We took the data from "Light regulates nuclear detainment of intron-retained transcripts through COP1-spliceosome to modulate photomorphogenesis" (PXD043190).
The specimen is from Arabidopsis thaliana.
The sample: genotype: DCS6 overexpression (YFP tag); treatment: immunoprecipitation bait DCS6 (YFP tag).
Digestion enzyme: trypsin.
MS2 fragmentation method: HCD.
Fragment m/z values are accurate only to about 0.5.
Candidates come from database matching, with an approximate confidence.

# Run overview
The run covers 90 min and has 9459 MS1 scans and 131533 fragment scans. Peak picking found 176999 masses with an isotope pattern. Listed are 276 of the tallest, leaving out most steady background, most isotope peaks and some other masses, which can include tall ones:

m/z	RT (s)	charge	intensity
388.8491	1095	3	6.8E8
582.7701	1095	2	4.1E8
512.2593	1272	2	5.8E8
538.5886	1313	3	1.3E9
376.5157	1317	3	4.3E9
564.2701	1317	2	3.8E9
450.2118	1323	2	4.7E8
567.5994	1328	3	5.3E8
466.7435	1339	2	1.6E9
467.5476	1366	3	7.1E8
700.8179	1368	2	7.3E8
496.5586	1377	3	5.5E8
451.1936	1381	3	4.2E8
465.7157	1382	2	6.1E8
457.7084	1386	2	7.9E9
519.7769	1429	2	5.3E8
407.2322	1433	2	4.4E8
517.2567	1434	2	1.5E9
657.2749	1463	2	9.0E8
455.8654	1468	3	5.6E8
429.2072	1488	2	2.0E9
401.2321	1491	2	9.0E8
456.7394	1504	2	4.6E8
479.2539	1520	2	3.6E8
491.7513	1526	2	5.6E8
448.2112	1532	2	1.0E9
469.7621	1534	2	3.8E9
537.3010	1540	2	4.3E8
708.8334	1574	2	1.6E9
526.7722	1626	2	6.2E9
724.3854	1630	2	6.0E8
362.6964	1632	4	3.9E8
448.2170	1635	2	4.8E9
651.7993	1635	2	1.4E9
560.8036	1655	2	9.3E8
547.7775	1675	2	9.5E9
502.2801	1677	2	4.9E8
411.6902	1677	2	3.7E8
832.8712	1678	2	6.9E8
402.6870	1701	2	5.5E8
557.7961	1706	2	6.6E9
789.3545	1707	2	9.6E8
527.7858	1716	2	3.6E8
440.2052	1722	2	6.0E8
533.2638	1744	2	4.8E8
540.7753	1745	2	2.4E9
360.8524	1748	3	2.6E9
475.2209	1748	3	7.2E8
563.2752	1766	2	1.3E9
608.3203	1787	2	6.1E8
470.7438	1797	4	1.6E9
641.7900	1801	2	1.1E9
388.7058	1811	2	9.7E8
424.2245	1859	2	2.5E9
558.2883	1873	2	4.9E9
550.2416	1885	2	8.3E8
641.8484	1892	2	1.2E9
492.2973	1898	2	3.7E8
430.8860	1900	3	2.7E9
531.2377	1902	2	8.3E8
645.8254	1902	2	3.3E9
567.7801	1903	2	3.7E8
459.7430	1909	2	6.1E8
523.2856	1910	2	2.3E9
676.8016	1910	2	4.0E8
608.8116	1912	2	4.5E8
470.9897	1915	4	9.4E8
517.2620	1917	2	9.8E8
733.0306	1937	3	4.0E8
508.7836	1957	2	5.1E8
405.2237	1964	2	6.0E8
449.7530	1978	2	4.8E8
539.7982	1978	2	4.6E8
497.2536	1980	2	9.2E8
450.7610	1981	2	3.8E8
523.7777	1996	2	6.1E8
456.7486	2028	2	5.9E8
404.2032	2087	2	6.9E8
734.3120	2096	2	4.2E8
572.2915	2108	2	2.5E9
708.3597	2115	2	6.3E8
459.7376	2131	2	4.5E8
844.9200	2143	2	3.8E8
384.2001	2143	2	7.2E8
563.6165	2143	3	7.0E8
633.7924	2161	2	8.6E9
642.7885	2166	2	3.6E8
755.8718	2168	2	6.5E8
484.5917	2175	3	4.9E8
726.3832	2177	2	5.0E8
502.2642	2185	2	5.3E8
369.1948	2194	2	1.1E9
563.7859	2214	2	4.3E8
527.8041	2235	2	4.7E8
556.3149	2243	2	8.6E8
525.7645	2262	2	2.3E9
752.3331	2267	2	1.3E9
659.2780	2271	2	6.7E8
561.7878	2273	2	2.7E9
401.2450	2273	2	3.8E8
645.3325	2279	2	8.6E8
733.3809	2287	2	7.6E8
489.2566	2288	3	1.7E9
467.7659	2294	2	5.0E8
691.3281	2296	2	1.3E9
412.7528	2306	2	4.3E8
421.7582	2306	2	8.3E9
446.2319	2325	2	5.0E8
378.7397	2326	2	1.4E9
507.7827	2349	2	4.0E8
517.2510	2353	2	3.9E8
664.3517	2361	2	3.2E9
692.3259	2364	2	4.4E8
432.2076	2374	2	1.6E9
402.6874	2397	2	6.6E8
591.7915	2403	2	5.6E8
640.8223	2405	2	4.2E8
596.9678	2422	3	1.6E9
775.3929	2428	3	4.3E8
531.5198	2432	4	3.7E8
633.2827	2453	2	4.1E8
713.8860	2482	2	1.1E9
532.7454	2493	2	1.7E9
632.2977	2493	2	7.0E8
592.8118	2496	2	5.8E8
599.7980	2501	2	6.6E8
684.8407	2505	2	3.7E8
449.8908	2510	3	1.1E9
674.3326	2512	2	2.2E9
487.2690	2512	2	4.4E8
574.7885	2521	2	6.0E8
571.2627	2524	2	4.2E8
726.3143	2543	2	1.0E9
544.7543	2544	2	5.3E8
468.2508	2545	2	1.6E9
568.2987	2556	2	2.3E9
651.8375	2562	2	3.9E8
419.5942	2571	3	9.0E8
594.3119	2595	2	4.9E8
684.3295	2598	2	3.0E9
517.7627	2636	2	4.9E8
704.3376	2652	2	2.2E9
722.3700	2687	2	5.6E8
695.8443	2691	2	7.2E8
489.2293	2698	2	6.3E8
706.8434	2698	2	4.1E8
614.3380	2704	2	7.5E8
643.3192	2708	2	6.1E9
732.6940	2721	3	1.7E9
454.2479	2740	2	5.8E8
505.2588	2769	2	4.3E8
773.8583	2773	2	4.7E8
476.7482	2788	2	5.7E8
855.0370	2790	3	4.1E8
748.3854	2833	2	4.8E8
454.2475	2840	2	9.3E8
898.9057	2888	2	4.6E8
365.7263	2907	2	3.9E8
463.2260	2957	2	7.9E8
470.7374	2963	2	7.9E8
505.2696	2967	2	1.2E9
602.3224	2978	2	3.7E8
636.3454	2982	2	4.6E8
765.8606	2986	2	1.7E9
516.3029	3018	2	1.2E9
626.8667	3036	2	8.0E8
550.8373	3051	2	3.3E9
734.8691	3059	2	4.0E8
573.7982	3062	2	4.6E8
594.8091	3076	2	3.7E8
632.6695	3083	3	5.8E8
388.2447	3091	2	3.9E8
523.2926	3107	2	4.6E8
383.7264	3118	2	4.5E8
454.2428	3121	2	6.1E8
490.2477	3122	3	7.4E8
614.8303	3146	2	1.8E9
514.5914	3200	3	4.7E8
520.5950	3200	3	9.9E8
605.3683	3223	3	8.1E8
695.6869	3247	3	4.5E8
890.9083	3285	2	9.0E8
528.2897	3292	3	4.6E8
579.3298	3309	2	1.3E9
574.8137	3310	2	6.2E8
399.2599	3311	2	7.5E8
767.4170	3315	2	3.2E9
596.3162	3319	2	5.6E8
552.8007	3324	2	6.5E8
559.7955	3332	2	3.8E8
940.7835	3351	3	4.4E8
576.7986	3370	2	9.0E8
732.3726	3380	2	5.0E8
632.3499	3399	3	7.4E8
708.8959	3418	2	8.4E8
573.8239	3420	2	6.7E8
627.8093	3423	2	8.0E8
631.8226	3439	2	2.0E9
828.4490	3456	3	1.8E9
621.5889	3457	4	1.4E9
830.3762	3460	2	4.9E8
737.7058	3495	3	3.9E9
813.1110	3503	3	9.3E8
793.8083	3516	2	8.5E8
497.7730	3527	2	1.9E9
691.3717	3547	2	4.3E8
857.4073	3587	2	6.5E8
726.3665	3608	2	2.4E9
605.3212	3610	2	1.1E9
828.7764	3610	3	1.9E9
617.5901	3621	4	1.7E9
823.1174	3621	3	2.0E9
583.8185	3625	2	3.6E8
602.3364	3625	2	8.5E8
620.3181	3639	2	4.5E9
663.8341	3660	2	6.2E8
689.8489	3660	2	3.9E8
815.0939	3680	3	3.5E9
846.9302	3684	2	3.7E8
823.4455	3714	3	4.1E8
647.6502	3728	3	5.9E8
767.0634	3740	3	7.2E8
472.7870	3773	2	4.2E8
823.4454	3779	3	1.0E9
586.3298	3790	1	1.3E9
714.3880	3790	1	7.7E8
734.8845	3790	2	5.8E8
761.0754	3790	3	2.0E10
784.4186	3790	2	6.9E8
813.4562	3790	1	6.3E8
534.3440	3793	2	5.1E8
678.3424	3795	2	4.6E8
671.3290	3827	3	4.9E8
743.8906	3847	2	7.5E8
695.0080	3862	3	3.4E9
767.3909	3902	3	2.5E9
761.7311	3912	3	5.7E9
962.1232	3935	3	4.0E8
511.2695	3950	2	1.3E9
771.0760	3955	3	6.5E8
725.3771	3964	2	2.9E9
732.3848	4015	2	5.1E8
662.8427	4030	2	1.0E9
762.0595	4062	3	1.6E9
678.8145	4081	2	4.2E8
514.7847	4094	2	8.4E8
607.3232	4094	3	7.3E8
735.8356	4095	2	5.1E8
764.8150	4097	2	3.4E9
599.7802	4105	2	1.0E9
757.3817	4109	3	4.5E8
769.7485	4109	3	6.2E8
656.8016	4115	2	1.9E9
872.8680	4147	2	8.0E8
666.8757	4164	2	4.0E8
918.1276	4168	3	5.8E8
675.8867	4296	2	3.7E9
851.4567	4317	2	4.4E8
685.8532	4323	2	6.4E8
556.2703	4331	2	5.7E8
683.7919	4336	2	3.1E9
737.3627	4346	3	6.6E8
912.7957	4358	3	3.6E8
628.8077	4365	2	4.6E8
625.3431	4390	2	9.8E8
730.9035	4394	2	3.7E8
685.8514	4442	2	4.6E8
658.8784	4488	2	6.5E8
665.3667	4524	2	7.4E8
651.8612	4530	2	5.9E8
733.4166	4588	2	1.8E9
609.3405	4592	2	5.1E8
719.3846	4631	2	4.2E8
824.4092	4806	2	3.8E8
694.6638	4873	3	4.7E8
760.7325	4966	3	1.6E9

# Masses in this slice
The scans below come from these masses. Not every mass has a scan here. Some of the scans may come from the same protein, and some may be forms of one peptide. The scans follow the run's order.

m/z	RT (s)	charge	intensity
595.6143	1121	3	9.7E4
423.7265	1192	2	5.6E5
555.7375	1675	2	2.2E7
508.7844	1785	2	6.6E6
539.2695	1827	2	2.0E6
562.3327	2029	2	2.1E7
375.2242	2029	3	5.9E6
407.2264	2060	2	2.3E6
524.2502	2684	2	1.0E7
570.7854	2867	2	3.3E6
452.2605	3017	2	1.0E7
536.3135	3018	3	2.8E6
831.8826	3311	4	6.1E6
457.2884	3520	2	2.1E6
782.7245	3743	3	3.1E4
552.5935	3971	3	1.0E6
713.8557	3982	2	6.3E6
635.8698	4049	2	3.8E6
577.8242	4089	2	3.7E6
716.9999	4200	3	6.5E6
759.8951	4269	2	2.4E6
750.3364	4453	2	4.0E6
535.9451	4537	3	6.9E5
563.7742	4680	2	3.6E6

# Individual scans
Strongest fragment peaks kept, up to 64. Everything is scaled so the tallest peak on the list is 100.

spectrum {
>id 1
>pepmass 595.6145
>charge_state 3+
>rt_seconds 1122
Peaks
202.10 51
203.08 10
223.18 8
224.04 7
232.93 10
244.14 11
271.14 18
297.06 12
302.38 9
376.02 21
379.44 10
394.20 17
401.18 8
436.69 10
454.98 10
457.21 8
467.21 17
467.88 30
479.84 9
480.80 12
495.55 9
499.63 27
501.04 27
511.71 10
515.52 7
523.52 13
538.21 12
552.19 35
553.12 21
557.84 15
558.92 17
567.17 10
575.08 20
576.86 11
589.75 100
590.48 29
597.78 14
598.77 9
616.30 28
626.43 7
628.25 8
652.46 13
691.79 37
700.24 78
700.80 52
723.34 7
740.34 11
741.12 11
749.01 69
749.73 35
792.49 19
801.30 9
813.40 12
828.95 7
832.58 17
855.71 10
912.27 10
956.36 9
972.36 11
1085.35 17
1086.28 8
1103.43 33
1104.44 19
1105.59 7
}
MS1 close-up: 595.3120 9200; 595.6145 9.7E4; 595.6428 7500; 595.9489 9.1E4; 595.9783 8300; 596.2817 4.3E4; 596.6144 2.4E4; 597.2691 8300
Putative peptide: SNSPPAKPEHNGSYGSR [almost certain]
Assigned peaks: 202.10 b2; 244.14 y2-H2O; 271.14 b3-H2O; 454.98 b9 2+; 523.52 b10 2+; 552.19 y10 2+; 589.75 parent-H2O 3+; 616.30 y11 2+; 626.43 y6; 652.46 b13 2+; 700.24 y13 2+; 723.34 y7-NH3; 740.34 y7; 749.01 y14 2+; 792.49 y15 2+; 1103.43 y10; 1104.44 y10 isotope

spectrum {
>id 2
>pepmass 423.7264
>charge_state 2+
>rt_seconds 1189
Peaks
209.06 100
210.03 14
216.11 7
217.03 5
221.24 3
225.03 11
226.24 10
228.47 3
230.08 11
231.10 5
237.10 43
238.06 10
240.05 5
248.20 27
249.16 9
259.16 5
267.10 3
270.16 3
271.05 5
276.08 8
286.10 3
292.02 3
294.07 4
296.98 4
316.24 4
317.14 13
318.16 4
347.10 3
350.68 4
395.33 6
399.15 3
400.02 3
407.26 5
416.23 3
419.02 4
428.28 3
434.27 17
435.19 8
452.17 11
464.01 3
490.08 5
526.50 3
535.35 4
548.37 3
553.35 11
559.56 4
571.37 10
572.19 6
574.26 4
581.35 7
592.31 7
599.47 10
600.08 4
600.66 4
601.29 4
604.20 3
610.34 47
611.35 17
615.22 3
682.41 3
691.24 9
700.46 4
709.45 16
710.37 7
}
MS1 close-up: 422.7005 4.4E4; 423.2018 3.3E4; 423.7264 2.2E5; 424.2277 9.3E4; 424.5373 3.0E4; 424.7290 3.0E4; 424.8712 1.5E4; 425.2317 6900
Putative peptide: HVGGTFTK [almost certain]
Assigned peaks: 209.06 a2; 237.10 b2; 248.20 y2; 276.08 b3-H2O; 395.33 y3; 434.27 b5-H2O; 452.17 b5; 535.35 y5-H2O; 553.35 y5; 571.37 a6; 581.35 b6-H2O; 592.31 y6-H2O; 599.47 b6; 610.34 y6; 611.35 y6 isotope; 682.41 b7-H2O; 700.46 b7; 709.45 y7; 710.37 y7 isotope

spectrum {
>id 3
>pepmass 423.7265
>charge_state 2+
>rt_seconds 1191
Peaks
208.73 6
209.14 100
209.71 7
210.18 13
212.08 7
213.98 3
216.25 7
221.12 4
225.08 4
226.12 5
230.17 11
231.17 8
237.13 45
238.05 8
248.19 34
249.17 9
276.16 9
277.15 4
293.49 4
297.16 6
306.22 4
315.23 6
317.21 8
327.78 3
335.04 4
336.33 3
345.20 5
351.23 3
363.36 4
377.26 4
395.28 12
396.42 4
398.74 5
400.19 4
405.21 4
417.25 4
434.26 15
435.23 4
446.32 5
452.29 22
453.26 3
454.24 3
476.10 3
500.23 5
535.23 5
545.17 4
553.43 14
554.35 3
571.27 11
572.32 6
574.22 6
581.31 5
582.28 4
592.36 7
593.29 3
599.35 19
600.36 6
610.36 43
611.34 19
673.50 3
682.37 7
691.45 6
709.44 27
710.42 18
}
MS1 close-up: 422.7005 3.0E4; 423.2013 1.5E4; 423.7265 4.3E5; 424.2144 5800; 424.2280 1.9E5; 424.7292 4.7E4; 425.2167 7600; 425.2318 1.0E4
The same precursor as scan 2 and at about the same time. Shared peaks include scan 2's b2, b5, b6, y2, y3, y5, y6 and y7.
Putative peptide: HVGGTFTK [almost certain]
Assigned peaks: 209.14 a2; 230.17 y2-H2O; 237.13 b2; 248.19 y2; 276.16 b3-H2O; 351.23 b4; 377.26 y3-H2O; 395.28 y3; 396.42 y3 isotope; 434.26 b5-H2O; 435.23 b5-H2O isotope; 452.29 b5; 453.26 b5 isotope; 553.43 y5; 554.35 y5 isotope; 581.31 b6-H2O; 592.36 y6-H2O; 599.35 b6; 600.36 b6 isotope; 610.36 y6; 611.34 y6 isotope; 682.37 b7-H2O; 691.45 y7-H2O; 709.44 y7

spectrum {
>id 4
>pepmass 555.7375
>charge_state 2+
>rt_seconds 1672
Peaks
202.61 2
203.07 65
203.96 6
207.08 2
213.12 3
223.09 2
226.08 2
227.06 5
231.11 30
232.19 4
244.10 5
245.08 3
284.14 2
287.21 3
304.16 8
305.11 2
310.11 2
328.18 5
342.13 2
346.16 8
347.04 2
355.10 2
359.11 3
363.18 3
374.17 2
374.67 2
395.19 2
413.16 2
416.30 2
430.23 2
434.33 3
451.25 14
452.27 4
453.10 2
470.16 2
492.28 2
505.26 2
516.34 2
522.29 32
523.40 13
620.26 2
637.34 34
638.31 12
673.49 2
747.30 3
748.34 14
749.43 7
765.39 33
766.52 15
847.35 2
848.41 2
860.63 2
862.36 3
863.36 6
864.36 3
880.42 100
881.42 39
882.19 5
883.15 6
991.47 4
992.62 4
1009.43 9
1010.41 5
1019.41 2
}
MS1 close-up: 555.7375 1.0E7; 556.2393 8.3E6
Putative peptide: TEDQDAFER [almost certain]
Assigned peaks: 203.07 a2; 213.12 b2-H2O; 231.11 b2; 287.21 y2-NH3; 304.16 y2; 328.18 b3-H2O; 346.16 b3; 451.25 y3; 452.27 y3 isotope; 522.29 y4; 523.40 y4 isotope; 637.34 y5; 638.31 y5 isotope; 747.30 y6-H2O; 748.34 y6-NH3; 749.43 y6-NH3 isotope; 765.39 y6; 766.52 y6 isotope; 862.36 y7-H2O; 863.36 y7-NH3; 864.36 y7-NH3 isotope; 880.42 y7; 881.42 y7 isotope; 991.47 y8-H2O; 1009.43 y8; 1010.41 y8 isotope

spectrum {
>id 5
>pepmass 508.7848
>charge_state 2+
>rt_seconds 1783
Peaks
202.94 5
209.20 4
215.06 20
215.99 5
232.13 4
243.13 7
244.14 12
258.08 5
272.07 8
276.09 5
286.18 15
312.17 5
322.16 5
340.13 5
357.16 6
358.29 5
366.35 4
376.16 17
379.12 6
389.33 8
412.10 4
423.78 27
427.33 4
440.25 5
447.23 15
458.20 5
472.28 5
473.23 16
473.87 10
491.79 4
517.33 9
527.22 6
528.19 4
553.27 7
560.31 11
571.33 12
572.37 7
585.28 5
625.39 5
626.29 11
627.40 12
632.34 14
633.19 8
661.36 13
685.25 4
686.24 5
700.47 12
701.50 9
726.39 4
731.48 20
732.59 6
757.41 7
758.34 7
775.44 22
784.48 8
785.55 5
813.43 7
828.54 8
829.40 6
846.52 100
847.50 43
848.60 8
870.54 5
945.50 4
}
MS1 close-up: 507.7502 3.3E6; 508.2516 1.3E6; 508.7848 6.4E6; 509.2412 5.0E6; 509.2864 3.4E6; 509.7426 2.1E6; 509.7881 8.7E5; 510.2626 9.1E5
Putative peptide: AVDVDKLEK [almost certain]
Assigned peaks: 276.09 y2; 286.18 b3; 366.35 y6 2+; 389.33 y3; 423.78 y7 2+; 472.28 a5; 473.23 y8 2+; 517.33 y4; 632.34 y5; 731.48 y6; 732.59 y6 isotope; 828.54 y7-H2O; 846.52 y7; 847.50 y7 isotope; 870.54 b8; 945.50 y8

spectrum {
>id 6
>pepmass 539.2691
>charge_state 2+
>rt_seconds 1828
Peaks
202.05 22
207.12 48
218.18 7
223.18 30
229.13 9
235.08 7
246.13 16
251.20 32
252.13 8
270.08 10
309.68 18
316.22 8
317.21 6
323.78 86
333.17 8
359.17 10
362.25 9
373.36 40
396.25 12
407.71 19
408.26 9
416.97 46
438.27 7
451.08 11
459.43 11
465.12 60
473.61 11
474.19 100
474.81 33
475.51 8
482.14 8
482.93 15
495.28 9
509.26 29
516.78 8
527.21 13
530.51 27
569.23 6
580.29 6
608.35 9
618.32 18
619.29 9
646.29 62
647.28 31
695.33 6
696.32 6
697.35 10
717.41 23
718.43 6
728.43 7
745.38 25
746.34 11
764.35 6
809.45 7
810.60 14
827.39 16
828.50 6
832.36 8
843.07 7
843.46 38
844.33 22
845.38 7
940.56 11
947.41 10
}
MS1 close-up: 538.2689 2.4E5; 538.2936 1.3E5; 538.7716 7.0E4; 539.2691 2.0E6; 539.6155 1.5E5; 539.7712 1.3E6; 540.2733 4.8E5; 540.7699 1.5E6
Putative peptide: HLEEHVSNL [almost certain]
Assigned peaks: 223.18 a2; 229.13 y2-NH3; 246.13 y2; 251.20 b2; 323.78 b5 2+; 333.17 y3; 362.25 b3-H2O; 373.36 b6 2+; 416.97 b7 2+; 509.26 b4; 530.51 parent-H2O 2+; 569.23 y5; 618.32 a5; 646.29 b5; 647.28 b5 isotope; 717.41 a6; 745.38 b6; 746.34 b6 isotope; 809.45 y7-H2O; 827.39 y7; 828.50 y7 isotope; 832.36 b7; 940.56 y8

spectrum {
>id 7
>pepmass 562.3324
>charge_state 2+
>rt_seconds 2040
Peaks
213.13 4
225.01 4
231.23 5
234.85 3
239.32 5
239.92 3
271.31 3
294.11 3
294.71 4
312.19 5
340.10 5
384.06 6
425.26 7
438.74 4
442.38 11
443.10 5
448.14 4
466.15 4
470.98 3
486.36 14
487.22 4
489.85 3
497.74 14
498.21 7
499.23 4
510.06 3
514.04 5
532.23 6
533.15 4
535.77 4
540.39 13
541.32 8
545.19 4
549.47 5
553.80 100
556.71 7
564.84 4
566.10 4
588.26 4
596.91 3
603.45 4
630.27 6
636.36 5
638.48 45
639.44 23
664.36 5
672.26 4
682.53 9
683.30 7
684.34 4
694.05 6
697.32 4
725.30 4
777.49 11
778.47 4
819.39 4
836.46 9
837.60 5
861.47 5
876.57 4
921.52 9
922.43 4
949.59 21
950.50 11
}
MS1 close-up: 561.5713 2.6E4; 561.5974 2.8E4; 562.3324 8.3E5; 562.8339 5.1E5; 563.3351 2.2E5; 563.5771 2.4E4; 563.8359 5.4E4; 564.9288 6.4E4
Putative peptide: ETVRPVPGLR [almost certain]
Assigned peaks: 213.13 b2-H2O; 231.23 b2; 312.19 b3-H2O; 442.38 y4; 486.36 b4; 487.22 b4 isotope; 497.74 y9 2+; 553.80 parent-H2O 2+; 638.48 y6; 639.44 y6 isotope; 664.36 b6-H2O; 682.53 b6; 777.49 y7-NH3; 778.47 y7-NH3 isotope; 836.46 b8; 837.60 b8 isotope; 876.57 y8-NH3; 921.52 a9; 949.59 b9; 950.50 b9 isotope

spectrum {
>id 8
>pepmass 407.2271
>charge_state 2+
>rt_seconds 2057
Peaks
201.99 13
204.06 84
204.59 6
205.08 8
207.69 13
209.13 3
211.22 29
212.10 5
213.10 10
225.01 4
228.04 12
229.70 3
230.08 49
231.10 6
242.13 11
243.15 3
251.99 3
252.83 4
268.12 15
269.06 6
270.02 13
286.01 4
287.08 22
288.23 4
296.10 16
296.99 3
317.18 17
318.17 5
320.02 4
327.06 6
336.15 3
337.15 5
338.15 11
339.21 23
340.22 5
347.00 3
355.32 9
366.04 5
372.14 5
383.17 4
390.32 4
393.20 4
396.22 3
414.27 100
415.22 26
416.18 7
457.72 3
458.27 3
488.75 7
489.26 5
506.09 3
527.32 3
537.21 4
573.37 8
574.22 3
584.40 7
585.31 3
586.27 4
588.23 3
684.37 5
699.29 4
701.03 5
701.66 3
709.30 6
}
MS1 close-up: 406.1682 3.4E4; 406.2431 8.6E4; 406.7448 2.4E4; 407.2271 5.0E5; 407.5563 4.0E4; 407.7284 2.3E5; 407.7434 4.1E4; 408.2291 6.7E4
Putative peptide: NDGIPLKG [almost certain]
Assigned peaks: 201.99 a2; 204.06 y2; 207.69 y4 2+; 213.10 b2-NH3; 230.08 b2; 270.02 b3-NH3; 287.08 b3; 317.18 y3; 383.17 b4-NH3; 414.27 y4; 415.22 y4 isotope; 527.32 y5; 584.40 y6; 585.31 y6 isotope

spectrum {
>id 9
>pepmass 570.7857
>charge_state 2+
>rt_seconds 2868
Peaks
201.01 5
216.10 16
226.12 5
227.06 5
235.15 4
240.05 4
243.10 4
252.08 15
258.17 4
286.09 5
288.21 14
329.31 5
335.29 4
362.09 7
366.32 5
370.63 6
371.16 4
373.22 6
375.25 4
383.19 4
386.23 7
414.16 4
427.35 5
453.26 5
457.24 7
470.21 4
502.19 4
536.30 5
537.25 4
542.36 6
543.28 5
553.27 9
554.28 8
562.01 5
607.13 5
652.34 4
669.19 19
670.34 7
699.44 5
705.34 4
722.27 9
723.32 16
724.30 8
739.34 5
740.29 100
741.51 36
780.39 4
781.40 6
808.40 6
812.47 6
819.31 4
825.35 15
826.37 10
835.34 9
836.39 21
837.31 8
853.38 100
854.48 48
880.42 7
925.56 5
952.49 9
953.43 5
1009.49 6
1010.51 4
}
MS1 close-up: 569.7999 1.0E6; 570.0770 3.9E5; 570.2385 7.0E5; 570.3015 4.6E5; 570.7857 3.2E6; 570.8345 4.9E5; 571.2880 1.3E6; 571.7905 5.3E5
Putative peptide: NHNSTDALVGL [almost certain]
Assigned peaks: 235.15 b2-NH3; 252.08 b2; 288.21 y3; 453.26 b4; 536.30 b5-H2O; 554.28 b5; 669.19 b6; 722.27 b7-H2O; 723.32 b7-NH3; 724.30 b7-NH3 isotope; 740.29 b7; 825.35 a8; 835.34 b8-H2O; 836.39 b8-NH3; 837.31 b8-NH3 isotope; 853.38 b8; 854.48 b8 isotope; 952.49 b9; 953.43 b9 isotope

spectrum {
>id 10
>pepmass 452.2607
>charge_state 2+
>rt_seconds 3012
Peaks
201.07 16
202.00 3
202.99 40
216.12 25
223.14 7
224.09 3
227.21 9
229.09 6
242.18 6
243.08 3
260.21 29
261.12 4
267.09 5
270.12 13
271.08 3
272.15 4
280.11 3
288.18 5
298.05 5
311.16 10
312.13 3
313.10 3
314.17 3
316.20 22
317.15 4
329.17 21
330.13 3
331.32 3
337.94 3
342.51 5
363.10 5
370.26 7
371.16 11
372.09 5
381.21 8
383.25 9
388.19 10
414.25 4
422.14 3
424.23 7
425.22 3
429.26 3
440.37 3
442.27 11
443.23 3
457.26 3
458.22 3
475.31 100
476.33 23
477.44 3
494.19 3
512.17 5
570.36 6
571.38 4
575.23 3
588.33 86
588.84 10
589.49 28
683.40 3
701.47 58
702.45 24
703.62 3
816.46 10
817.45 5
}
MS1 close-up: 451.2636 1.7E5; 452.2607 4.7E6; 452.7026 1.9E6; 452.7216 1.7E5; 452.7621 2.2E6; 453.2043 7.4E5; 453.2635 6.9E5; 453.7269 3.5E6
Putative peptide: SDLLSQLK [almost certain]
Assigned peaks: 202.99 b2; 242.18 y2-H2O; 260.21 y2; 288.18 a3; 298.05 b3-H2O; 316.20 b3; 370.26 y3-H2O; 371.16 y3-NH3; 388.19 y3; 429.26 b4; 457.26 y4-H2O; 475.31 y4; 476.33 y4 isotope; 570.36 y5-H2O; 588.33 y5; 683.40 y6-H2O; 701.47 y6; 702.45 y6 isotope; 816.46 y7; 817.45 y7 isotope

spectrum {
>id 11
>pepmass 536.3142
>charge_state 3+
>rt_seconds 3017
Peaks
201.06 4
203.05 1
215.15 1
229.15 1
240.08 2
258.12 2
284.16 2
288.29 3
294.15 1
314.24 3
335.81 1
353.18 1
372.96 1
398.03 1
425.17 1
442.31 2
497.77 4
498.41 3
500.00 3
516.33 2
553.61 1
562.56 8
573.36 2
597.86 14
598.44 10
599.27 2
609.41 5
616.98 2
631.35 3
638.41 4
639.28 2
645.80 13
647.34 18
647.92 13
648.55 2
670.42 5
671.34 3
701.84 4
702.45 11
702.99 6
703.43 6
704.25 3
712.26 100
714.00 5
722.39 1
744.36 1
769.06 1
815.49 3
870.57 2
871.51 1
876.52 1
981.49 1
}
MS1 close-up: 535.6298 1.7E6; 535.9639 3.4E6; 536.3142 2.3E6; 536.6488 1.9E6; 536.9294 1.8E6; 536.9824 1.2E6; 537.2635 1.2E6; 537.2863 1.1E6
Compared with scan 7, the neutral mass is about 483.27 Da heavier. The peaks in common include that scan's y4, y6 and y9 2+.
Putative peptide: AIEVAETVRPVPGLR [almost certain]
Assigned peaks: 288.29 y2; 314.24 b3; 442.31 y4; 497.77 y9 2+; 562.56 y10 2+; 597.86 y11 2+; 638.41 y6; 647.34 y12 2+; 702.99 y13-H2O 2+; 712.26 y13 2+

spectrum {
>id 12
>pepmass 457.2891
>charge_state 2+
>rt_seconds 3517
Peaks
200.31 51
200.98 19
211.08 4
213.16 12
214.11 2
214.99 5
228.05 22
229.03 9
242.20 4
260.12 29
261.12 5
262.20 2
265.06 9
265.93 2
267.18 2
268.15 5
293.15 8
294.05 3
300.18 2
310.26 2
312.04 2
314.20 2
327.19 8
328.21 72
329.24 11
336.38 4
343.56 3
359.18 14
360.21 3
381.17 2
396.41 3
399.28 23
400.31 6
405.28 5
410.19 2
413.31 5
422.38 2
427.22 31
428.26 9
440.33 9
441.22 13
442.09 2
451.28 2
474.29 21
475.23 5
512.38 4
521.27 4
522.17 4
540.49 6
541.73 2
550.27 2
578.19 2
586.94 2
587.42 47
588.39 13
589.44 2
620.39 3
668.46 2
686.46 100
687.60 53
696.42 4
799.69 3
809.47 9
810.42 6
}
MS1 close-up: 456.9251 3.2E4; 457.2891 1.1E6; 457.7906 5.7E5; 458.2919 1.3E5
Putative peptide: NIVLDVIK [almost certain]
Assigned peaks: 200.31 a2; 211.08 b2-NH3; 228.05 b2; 242.20 y2-H2O; 260.12 y2; 327.19 b3; 359.18 y3; 360.21 y3 isotope; 440.33 b4; 474.29 y4; 475.23 y4 isotope; 587.42 y5; 588.39 y5 isotope; 686.46 y6; 687.60 y6 isotope

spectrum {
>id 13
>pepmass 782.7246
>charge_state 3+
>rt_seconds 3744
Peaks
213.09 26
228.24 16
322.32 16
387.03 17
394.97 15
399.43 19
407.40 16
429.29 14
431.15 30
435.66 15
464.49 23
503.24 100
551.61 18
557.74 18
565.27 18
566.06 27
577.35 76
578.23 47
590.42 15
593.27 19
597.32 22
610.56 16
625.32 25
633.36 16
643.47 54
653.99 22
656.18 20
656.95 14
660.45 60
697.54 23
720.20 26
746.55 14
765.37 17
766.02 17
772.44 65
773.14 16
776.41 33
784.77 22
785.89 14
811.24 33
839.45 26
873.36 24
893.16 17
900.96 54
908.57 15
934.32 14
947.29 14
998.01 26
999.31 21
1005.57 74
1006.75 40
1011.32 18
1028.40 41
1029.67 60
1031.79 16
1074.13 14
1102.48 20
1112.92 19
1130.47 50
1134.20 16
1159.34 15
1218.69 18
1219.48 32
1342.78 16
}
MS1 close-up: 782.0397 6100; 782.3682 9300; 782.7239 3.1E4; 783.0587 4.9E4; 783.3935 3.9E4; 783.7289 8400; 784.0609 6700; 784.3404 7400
Putative peptide: RVEEEEQQTPDPFAIPIGYK [highly likely]
Assigned peaks: 228.24 a2; 322.32 b5 2+; 387.03 b6 2+; 503.24 y9 2+; 565.27 b9 2+; 577.35 y5; 625.32 b5-H2O; 643.47 b5; 720.20 b12 2+; 772.44 b6; 908.57 y8; 934.32 b16 2+; 1005.57 y9; 1006.75 y9 isotope; 1028.40 b8

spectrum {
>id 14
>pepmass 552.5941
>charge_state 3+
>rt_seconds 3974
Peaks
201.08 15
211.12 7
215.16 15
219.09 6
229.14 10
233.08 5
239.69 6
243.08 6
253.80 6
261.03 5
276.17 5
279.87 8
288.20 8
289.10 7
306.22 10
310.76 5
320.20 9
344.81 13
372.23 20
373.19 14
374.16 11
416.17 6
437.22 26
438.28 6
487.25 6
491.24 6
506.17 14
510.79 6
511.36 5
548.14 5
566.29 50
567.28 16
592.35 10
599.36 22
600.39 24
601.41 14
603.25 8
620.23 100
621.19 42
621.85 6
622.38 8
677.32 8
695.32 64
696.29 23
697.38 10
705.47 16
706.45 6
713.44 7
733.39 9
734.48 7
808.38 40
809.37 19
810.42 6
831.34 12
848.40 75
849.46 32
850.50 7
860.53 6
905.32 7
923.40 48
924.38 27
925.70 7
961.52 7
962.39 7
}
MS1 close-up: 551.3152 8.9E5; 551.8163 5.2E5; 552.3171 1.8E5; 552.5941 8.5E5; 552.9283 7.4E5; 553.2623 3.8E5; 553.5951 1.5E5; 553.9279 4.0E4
Putative peptide: RYWNIDLEEMMR [almost certain]
Assigned peaks: 219.09 y3 2+; 253.80 b3 2+; 288.20 y2-H2O; 306.22 y2; 310.76 b4 2+; 320.20 b2; 437.22 y3; 438.28 y3 isotope; 506.17 b3; 548.14 y4-H2O; 566.29 y4; 567.28 y4 isotope; 592.35 a4; 603.25 b4-NH3; 620.23 b4; 621.19 b4 isotope; 677.32 y5-H2O; 695.32 y5; 696.29 y5 isotope; 733.39 b5; 808.38 y6; 809.37 y6 isotope; 831.34 b6-NH3; 848.40 b6; 849.46 b6 isotope; 923.40 y7; 924.38 y7 isotope; 961.52 b7

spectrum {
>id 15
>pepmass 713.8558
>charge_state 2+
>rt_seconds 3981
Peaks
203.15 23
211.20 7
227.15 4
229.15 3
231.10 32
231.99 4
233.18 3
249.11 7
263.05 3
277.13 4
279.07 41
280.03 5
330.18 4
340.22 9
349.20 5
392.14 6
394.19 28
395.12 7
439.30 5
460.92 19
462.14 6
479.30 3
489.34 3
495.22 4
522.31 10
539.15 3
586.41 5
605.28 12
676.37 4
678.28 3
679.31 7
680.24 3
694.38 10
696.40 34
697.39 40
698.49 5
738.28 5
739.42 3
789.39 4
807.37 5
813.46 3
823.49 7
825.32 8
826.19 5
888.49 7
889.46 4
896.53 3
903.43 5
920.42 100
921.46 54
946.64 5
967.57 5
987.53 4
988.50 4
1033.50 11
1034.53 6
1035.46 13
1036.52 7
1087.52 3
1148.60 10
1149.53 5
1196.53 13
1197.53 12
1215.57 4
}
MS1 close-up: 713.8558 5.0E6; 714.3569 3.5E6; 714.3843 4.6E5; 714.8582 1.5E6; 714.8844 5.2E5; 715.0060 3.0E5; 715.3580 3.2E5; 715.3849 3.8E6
Putative peptide: MVYLPEGDFLSR [almost certain]
Assigned peaks: 203.15 a2; 231.10 b2; 394.19 b3; 395.12 b3 isotope; 460.92 y8 2+; 479.30 a4; 489.34 b4-H2O; 522.31 y4; 586.41 b5-H2O; 676.37 y6-H2O; 694.38 y6; 823.49 y7; 903.43 y8-NH3; 920.42 y8; 921.46 y8 isotope; 1033.50 y9; 1035.46 b9-NH3; 1036.52 b9-NH3 isotope; 1196.53 y10; 1197.53 y10 isotope

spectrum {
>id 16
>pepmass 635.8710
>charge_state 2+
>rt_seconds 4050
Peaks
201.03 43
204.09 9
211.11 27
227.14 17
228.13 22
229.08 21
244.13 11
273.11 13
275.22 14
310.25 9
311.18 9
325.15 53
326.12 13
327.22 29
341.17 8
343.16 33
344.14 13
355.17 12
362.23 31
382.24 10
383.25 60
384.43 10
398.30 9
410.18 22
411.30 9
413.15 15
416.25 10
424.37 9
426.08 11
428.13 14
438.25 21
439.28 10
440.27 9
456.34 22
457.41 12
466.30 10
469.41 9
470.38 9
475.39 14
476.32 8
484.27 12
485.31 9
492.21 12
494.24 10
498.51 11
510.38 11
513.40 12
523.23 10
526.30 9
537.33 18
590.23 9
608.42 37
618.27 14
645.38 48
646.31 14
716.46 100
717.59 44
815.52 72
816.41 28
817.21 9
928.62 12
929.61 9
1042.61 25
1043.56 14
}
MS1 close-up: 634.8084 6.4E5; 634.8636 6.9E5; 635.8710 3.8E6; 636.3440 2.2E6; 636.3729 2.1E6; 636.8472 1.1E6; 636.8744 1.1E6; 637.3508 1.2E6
Putative peptide: EVNLVAGLISAGK [almost certain]
Assigned peaks: 201.03 a2; 204.09 y2; 211.11 b2-H2O; 275.22 y3; 325.15 b3-H2O; 343.16 b3; 362.23 y4; 438.25 b4-H2O; 456.34 b4; 475.39 y5; 537.33 b5-H2O; 608.42 b6-H2O; 645.38 y7; 646.31 y7 isotope; 716.46 y8; 717.59 y8 isotope; 815.52 y9; 816.41 y9 isotope; 928.62 y10; 1042.61 y11; 1043.56 y11 isotope

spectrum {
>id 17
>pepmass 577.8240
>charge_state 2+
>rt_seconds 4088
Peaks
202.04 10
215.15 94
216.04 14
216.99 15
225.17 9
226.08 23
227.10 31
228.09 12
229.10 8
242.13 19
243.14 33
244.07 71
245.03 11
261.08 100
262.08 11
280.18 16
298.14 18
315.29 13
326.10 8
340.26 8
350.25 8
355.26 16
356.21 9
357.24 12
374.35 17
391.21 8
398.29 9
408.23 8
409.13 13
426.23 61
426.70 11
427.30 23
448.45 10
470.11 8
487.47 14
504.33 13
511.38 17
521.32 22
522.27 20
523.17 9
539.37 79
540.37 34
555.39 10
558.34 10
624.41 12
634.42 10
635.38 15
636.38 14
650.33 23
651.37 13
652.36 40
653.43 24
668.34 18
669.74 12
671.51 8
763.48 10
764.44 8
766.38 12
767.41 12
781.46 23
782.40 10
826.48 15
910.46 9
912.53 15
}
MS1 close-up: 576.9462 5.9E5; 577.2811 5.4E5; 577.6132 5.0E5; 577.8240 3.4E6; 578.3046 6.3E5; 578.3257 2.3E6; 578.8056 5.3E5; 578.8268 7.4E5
Putative peptide: EIPSLQLINQ [almost certain]
Assigned peaks: 215.15 a2; 225.17 b2-H2O; 243.14 b2; 261.08 y2; 340.26 b3; 357.24 y3-NH3; 374.35 y3; 409.13 b4-H2O; 487.47 y4; 650.33 b6-H2O; 668.34 b6; 763.48 b7-H2O; 781.46 b7; 782.40 b7 isotope; 912.53 y8

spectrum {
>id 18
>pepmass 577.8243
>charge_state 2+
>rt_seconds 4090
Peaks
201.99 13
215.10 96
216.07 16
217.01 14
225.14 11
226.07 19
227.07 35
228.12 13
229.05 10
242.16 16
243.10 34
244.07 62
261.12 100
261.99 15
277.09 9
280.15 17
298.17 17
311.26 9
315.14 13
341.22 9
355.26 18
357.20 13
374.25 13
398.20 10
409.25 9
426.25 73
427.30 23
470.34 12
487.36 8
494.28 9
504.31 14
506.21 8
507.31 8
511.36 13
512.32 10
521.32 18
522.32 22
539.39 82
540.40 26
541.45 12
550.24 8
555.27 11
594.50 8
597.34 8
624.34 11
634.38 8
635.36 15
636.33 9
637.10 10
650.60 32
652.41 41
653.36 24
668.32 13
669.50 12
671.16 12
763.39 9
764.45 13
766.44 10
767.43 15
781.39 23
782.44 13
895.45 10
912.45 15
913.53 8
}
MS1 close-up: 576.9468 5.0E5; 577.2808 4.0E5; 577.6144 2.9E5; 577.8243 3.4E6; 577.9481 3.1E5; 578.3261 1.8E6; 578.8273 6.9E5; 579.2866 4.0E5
The same precursor as scan 17 and at about the same time. Recurring here: that scan's b2, b6, b7, y2, y3, y4 and y8.
Putative peptide: EIPSLQLINQ [almost certain]
Assigned peaks: 215.10 a2; 225.14 b2-H2O; 243.10 b2; 244.07 y2-NH3; 261.12 y2; 357.20 y3-NH3; 374.25 y3; 409.25 b4-H2O; 487.36 y4; 522.32 b5-H2O; 668.32 b6; 763.39 b7-H2O; 764.45 b7-NH3; 781.39 b7; 782.44 b7 isotope; 895.45 y8-NH3; 912.45 y8; 913.53 y8 isotope

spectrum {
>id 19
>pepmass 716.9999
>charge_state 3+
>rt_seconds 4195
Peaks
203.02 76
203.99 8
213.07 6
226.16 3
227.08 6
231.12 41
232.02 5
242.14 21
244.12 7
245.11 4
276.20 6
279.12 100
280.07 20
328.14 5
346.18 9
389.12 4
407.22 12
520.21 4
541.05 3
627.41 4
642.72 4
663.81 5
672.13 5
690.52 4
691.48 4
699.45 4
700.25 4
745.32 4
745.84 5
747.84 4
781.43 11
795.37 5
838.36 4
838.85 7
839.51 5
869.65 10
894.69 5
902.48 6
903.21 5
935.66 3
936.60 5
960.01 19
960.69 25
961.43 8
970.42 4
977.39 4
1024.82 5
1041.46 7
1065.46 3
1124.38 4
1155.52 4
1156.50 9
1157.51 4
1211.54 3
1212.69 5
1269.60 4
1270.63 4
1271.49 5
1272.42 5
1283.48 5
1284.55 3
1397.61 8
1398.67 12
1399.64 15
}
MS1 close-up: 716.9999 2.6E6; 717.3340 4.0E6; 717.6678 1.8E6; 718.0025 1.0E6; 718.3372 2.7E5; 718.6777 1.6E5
Putative peptide: TEDQDAFERDFFQLKPY [almost certain]
Assigned peaks: 203.02 a2; 213.07 b2-H2O; 231.12 b2; 279.12 y2; 328.14 b3-H2O; 346.18 b3; 407.22 y3; 672.13 y10 2+; 745.32 y11 2+; 795.37 y6; 838.36 y13 2+; 902.48 y14 2+; 960.01 y15 2+

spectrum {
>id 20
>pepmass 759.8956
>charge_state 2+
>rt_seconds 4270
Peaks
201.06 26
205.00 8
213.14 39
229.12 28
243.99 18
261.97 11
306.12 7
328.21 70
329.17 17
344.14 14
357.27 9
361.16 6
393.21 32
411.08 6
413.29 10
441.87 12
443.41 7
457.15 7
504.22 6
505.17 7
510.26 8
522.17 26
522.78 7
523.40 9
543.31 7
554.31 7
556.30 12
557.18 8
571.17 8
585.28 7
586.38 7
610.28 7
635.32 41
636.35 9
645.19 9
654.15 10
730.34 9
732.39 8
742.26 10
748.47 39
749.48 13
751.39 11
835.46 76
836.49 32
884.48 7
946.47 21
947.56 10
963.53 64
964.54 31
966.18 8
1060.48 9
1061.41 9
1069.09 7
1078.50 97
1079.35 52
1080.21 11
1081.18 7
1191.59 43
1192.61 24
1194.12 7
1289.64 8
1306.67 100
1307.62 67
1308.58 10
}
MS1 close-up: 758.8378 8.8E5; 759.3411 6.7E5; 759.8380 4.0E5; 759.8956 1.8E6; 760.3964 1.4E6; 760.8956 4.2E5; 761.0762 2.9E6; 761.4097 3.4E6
Putative peptide: VLDLDQSLLESMR [almost certain]
Assigned peaks: 213.14 b2; 306.12 y2; 328.21 b3; 393.21 y3; 413.29 a4; 504.22 y4-H2O; 505.17 y4-NH3; 522.17 y4; 556.30 b5; 635.32 y5; 636.35 y5 isotope; 654.15 y11 2+; 730.34 y6-H2O; 748.47 y6; 749.48 y6 isotope; 835.46 y7; 836.49 y7 isotope; 884.48 b8; 946.47 y8-NH3; 947.56 y8-NH3 isotope; 963.53 y8; 964.54 y8 isotope; 1060.48 y9-H2O; 1078.50 y9; 1079.35 y9 isotope; 1191.59 y10; 1192.61 y10 isotope; 1289.64 y11-NH3; 1306.67 y11; 1307.62 y11 isotope

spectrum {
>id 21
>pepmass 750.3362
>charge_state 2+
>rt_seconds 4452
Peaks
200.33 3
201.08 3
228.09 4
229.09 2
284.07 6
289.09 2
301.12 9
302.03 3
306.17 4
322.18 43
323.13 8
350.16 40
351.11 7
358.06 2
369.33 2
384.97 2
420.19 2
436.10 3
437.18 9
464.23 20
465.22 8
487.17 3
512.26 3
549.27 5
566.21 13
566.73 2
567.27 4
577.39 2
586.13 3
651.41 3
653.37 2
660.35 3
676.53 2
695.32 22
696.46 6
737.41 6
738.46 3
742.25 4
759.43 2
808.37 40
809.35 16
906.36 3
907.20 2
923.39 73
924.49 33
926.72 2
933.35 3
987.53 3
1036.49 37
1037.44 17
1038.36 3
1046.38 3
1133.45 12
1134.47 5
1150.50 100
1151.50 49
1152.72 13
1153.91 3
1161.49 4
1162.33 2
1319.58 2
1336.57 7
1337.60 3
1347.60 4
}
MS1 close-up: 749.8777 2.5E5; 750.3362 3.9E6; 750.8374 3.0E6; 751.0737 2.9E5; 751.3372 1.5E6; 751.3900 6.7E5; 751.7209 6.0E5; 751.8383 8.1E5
Relative to scan 14, this peptide measures about 156.10 Da lighter. Recurring here: that scan's y2, y3, y4, y5, y6 and y7. Shifted by that mass: that scan's b3 to 350.16 (b2 here), b4 to 464.23 (b3 here), b5 to 577.39 (b4 here).
Putative peptide: YWNIDLEEMMR [almost certain]
Assigned peaks: 289.09 y2-NH3; 306.17 y2; 322.18 a2; 350.16 b2; 351.11 b2 isotope; 420.19 y3-NH3; 436.10 a3; 437.18 y3; 464.23 b3; 465.22 b3 isotope; 566.21 y4; 577.39 b4; 695.32 y5; 696.46 y5 isotope; 808.37 y6; 809.35 y6 isotope; 923.39 y7; 924.49 y7 isotope; 1036.49 y8; 1037.44 y8 isotope; 1046.38 b8-NH3; 1133.45 y9-NH3; 1134.47 y9-NH3 isotope; 1150.50 y9; 1151.50 y9 isotope; 1319.58 y10-NH3; 1336.57 y10; 1337.60 y10 isotope

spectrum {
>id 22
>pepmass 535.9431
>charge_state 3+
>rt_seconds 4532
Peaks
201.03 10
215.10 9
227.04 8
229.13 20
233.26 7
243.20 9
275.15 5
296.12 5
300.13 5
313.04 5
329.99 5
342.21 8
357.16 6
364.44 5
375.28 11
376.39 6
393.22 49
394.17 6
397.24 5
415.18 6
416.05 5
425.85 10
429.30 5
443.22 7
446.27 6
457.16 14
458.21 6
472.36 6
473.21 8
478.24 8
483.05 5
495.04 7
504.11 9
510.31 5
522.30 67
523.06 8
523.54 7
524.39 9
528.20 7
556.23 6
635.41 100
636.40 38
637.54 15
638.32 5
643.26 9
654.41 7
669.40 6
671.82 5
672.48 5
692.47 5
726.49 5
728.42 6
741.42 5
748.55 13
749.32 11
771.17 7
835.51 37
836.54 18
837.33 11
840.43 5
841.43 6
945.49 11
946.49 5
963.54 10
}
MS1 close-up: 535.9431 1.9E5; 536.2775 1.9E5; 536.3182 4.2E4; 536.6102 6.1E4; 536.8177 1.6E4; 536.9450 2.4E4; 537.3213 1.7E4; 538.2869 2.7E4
Compared with scan 20, the neutral mass is about 87.03 Da heavier. Recurring here: scan 20's y3, y4, y5, y6, y7 and y8. Moved by the same mass: that scan's b3 to 415.18 (b4 here), b5 to 643.26 (b6 here).
Putative peptide: SVLDLDQSLLESMR [almost certain]
Assigned peaks: 375.28 y3-H2O; 393.22 y3; 394.17 y3 isotope; 397.24 b4-H2O; 415.18 b4; 510.31 b5-H2O; 522.30 y4; 635.41 y5; 636.40 y5 isotope; 643.26 b6; 748.55 y6; 835.51 y7; 836.54 y7 isotope; 840.43 b8-H2O; 841.43 b8-NH3; 945.49 y8-H2O; 963.54 y8

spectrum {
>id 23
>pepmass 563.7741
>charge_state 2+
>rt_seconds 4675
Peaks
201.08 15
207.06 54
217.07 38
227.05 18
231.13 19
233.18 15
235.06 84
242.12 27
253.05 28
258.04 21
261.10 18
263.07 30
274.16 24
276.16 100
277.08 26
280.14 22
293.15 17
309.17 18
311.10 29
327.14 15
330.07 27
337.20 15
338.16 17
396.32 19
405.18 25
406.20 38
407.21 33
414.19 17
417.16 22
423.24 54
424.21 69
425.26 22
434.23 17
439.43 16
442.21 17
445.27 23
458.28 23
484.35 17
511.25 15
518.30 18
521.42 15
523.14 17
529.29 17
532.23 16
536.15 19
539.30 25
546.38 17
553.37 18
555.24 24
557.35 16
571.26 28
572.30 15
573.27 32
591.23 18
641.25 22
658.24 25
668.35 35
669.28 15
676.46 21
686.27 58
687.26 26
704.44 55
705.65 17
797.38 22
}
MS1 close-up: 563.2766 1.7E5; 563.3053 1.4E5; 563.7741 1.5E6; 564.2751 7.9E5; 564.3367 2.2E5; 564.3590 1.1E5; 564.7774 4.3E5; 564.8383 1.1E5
Putative peptide: FDSGPSLFSGL [almost certain]
Assigned peaks: 235.06 a2; 263.07 b2; 276.16 y3; 405.18 y4-H2O; 423.24 y4; 518.30 y5-H2O; 573.27 b6-H2O; 591.23 b6; 704.44 b7

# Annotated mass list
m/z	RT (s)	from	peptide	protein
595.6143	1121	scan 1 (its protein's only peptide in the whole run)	SNSPPAKPEHNGSYGSR	HSP70-16 (rests on one peptide)
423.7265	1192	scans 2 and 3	HVGGTFTK	Uncharacterized protein AT4g14740 (O23330)
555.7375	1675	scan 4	TEDQDAFER	RPN12A
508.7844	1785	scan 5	AVDVDKLEK	Signal recognition particle subunit SRP72 (Q9FXD4)
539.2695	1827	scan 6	HLEEHVSNL	RPN11
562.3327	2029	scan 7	ETVRPVPGLR	At5g47190
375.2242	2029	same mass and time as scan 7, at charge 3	ETVRPVPGLR	At5g47190
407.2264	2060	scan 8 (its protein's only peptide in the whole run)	NDGIPLKG	Serine aminopeptidase S33 domain-containing protein (A0A654F5J5) (rests on one peptide)
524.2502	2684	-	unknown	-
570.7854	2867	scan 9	NHNSTDALVGL	Signal recognition particle subunit SRP72 (Q9FXD4)
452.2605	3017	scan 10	SDLLSQLK	RPN12A
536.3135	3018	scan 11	AIEVAETVRPVPGLR	At5g47190
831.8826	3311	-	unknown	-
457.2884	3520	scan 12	NIVLDVIK	Uncharacterized protein AT4g14740 (O23330)
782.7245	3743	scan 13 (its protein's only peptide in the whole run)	RVEEEEQQTPDPFAIPIGYK	F8K4.24 (rests on one peptide)
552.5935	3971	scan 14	RYWNIDLEEMMR	rps2
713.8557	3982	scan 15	MVYLPEGDFLSR	T8L23.23
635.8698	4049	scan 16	EVNLVAGLISAGK	Signal recognition particle subunit SRP72 (Q9FXD4)
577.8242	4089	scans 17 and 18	EIPSLQLINQ	RPN12A (or a close relative)
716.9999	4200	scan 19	TEDQDAFERDFFQLKPY	RPN12A
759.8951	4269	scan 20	VLDLDQSLLESMR	RPN7
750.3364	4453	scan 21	YWNIDLEEMMR	rps2
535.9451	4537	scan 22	SVLDLDQSLLESMR	RPN7
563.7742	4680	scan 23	FDSGPSLFSGL	T8L23.23

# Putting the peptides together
- Scans 2, 3 and 12: 2 peptides of Uncharacterized protein AT4g14740 (dl3410c, O23330). These scans cover residues 416-423 and 427-434 of its 495 residues.
- Scans 4, 10, 17, 18 and 19: 4 peptides of 26S proteasome non-ATPase regulatory subunit 8 homolog A (RPN12A, Q9SGW3). These scans cover residues 28-35, 75-91 and 246-255 of its 267 residues. 1 of the peptides could also come from a close relative.
- Scans 5, 9 and 16: 3 peptides of Signal recognition particle subunit SRP72 (At1g67680, Q9FXD4). These scans cover residues 160-172, 501-511 and 538-546 of its 664 residues.
- Scans 7 and 11: 2 peptides of Large ribosomal subunit protein bL19cy (At5g47190, Q8RXX5). These scans cover residues 126-140 of its 229 residues.
- Scans 14 and 21: 2 peptides of Small ribosomal subunit protein uS2c (rps2, P56797). These scans cover residues 4-15 of its 236 residues.
- Scans 15 and 23: 2 peptides of Uncharacterized protein T8L23.23 (T8L23.23, Q9FVS7). These scans cover residues 101-111 and 141-152 of its 578 residues.
- Scans 20 and 22: 2 peptides of 26S proteasome non-ATPase regulatory subunit 6 homolog (RPN7, Q93Y35). These scans cover residues 59-72 of its 387 residues.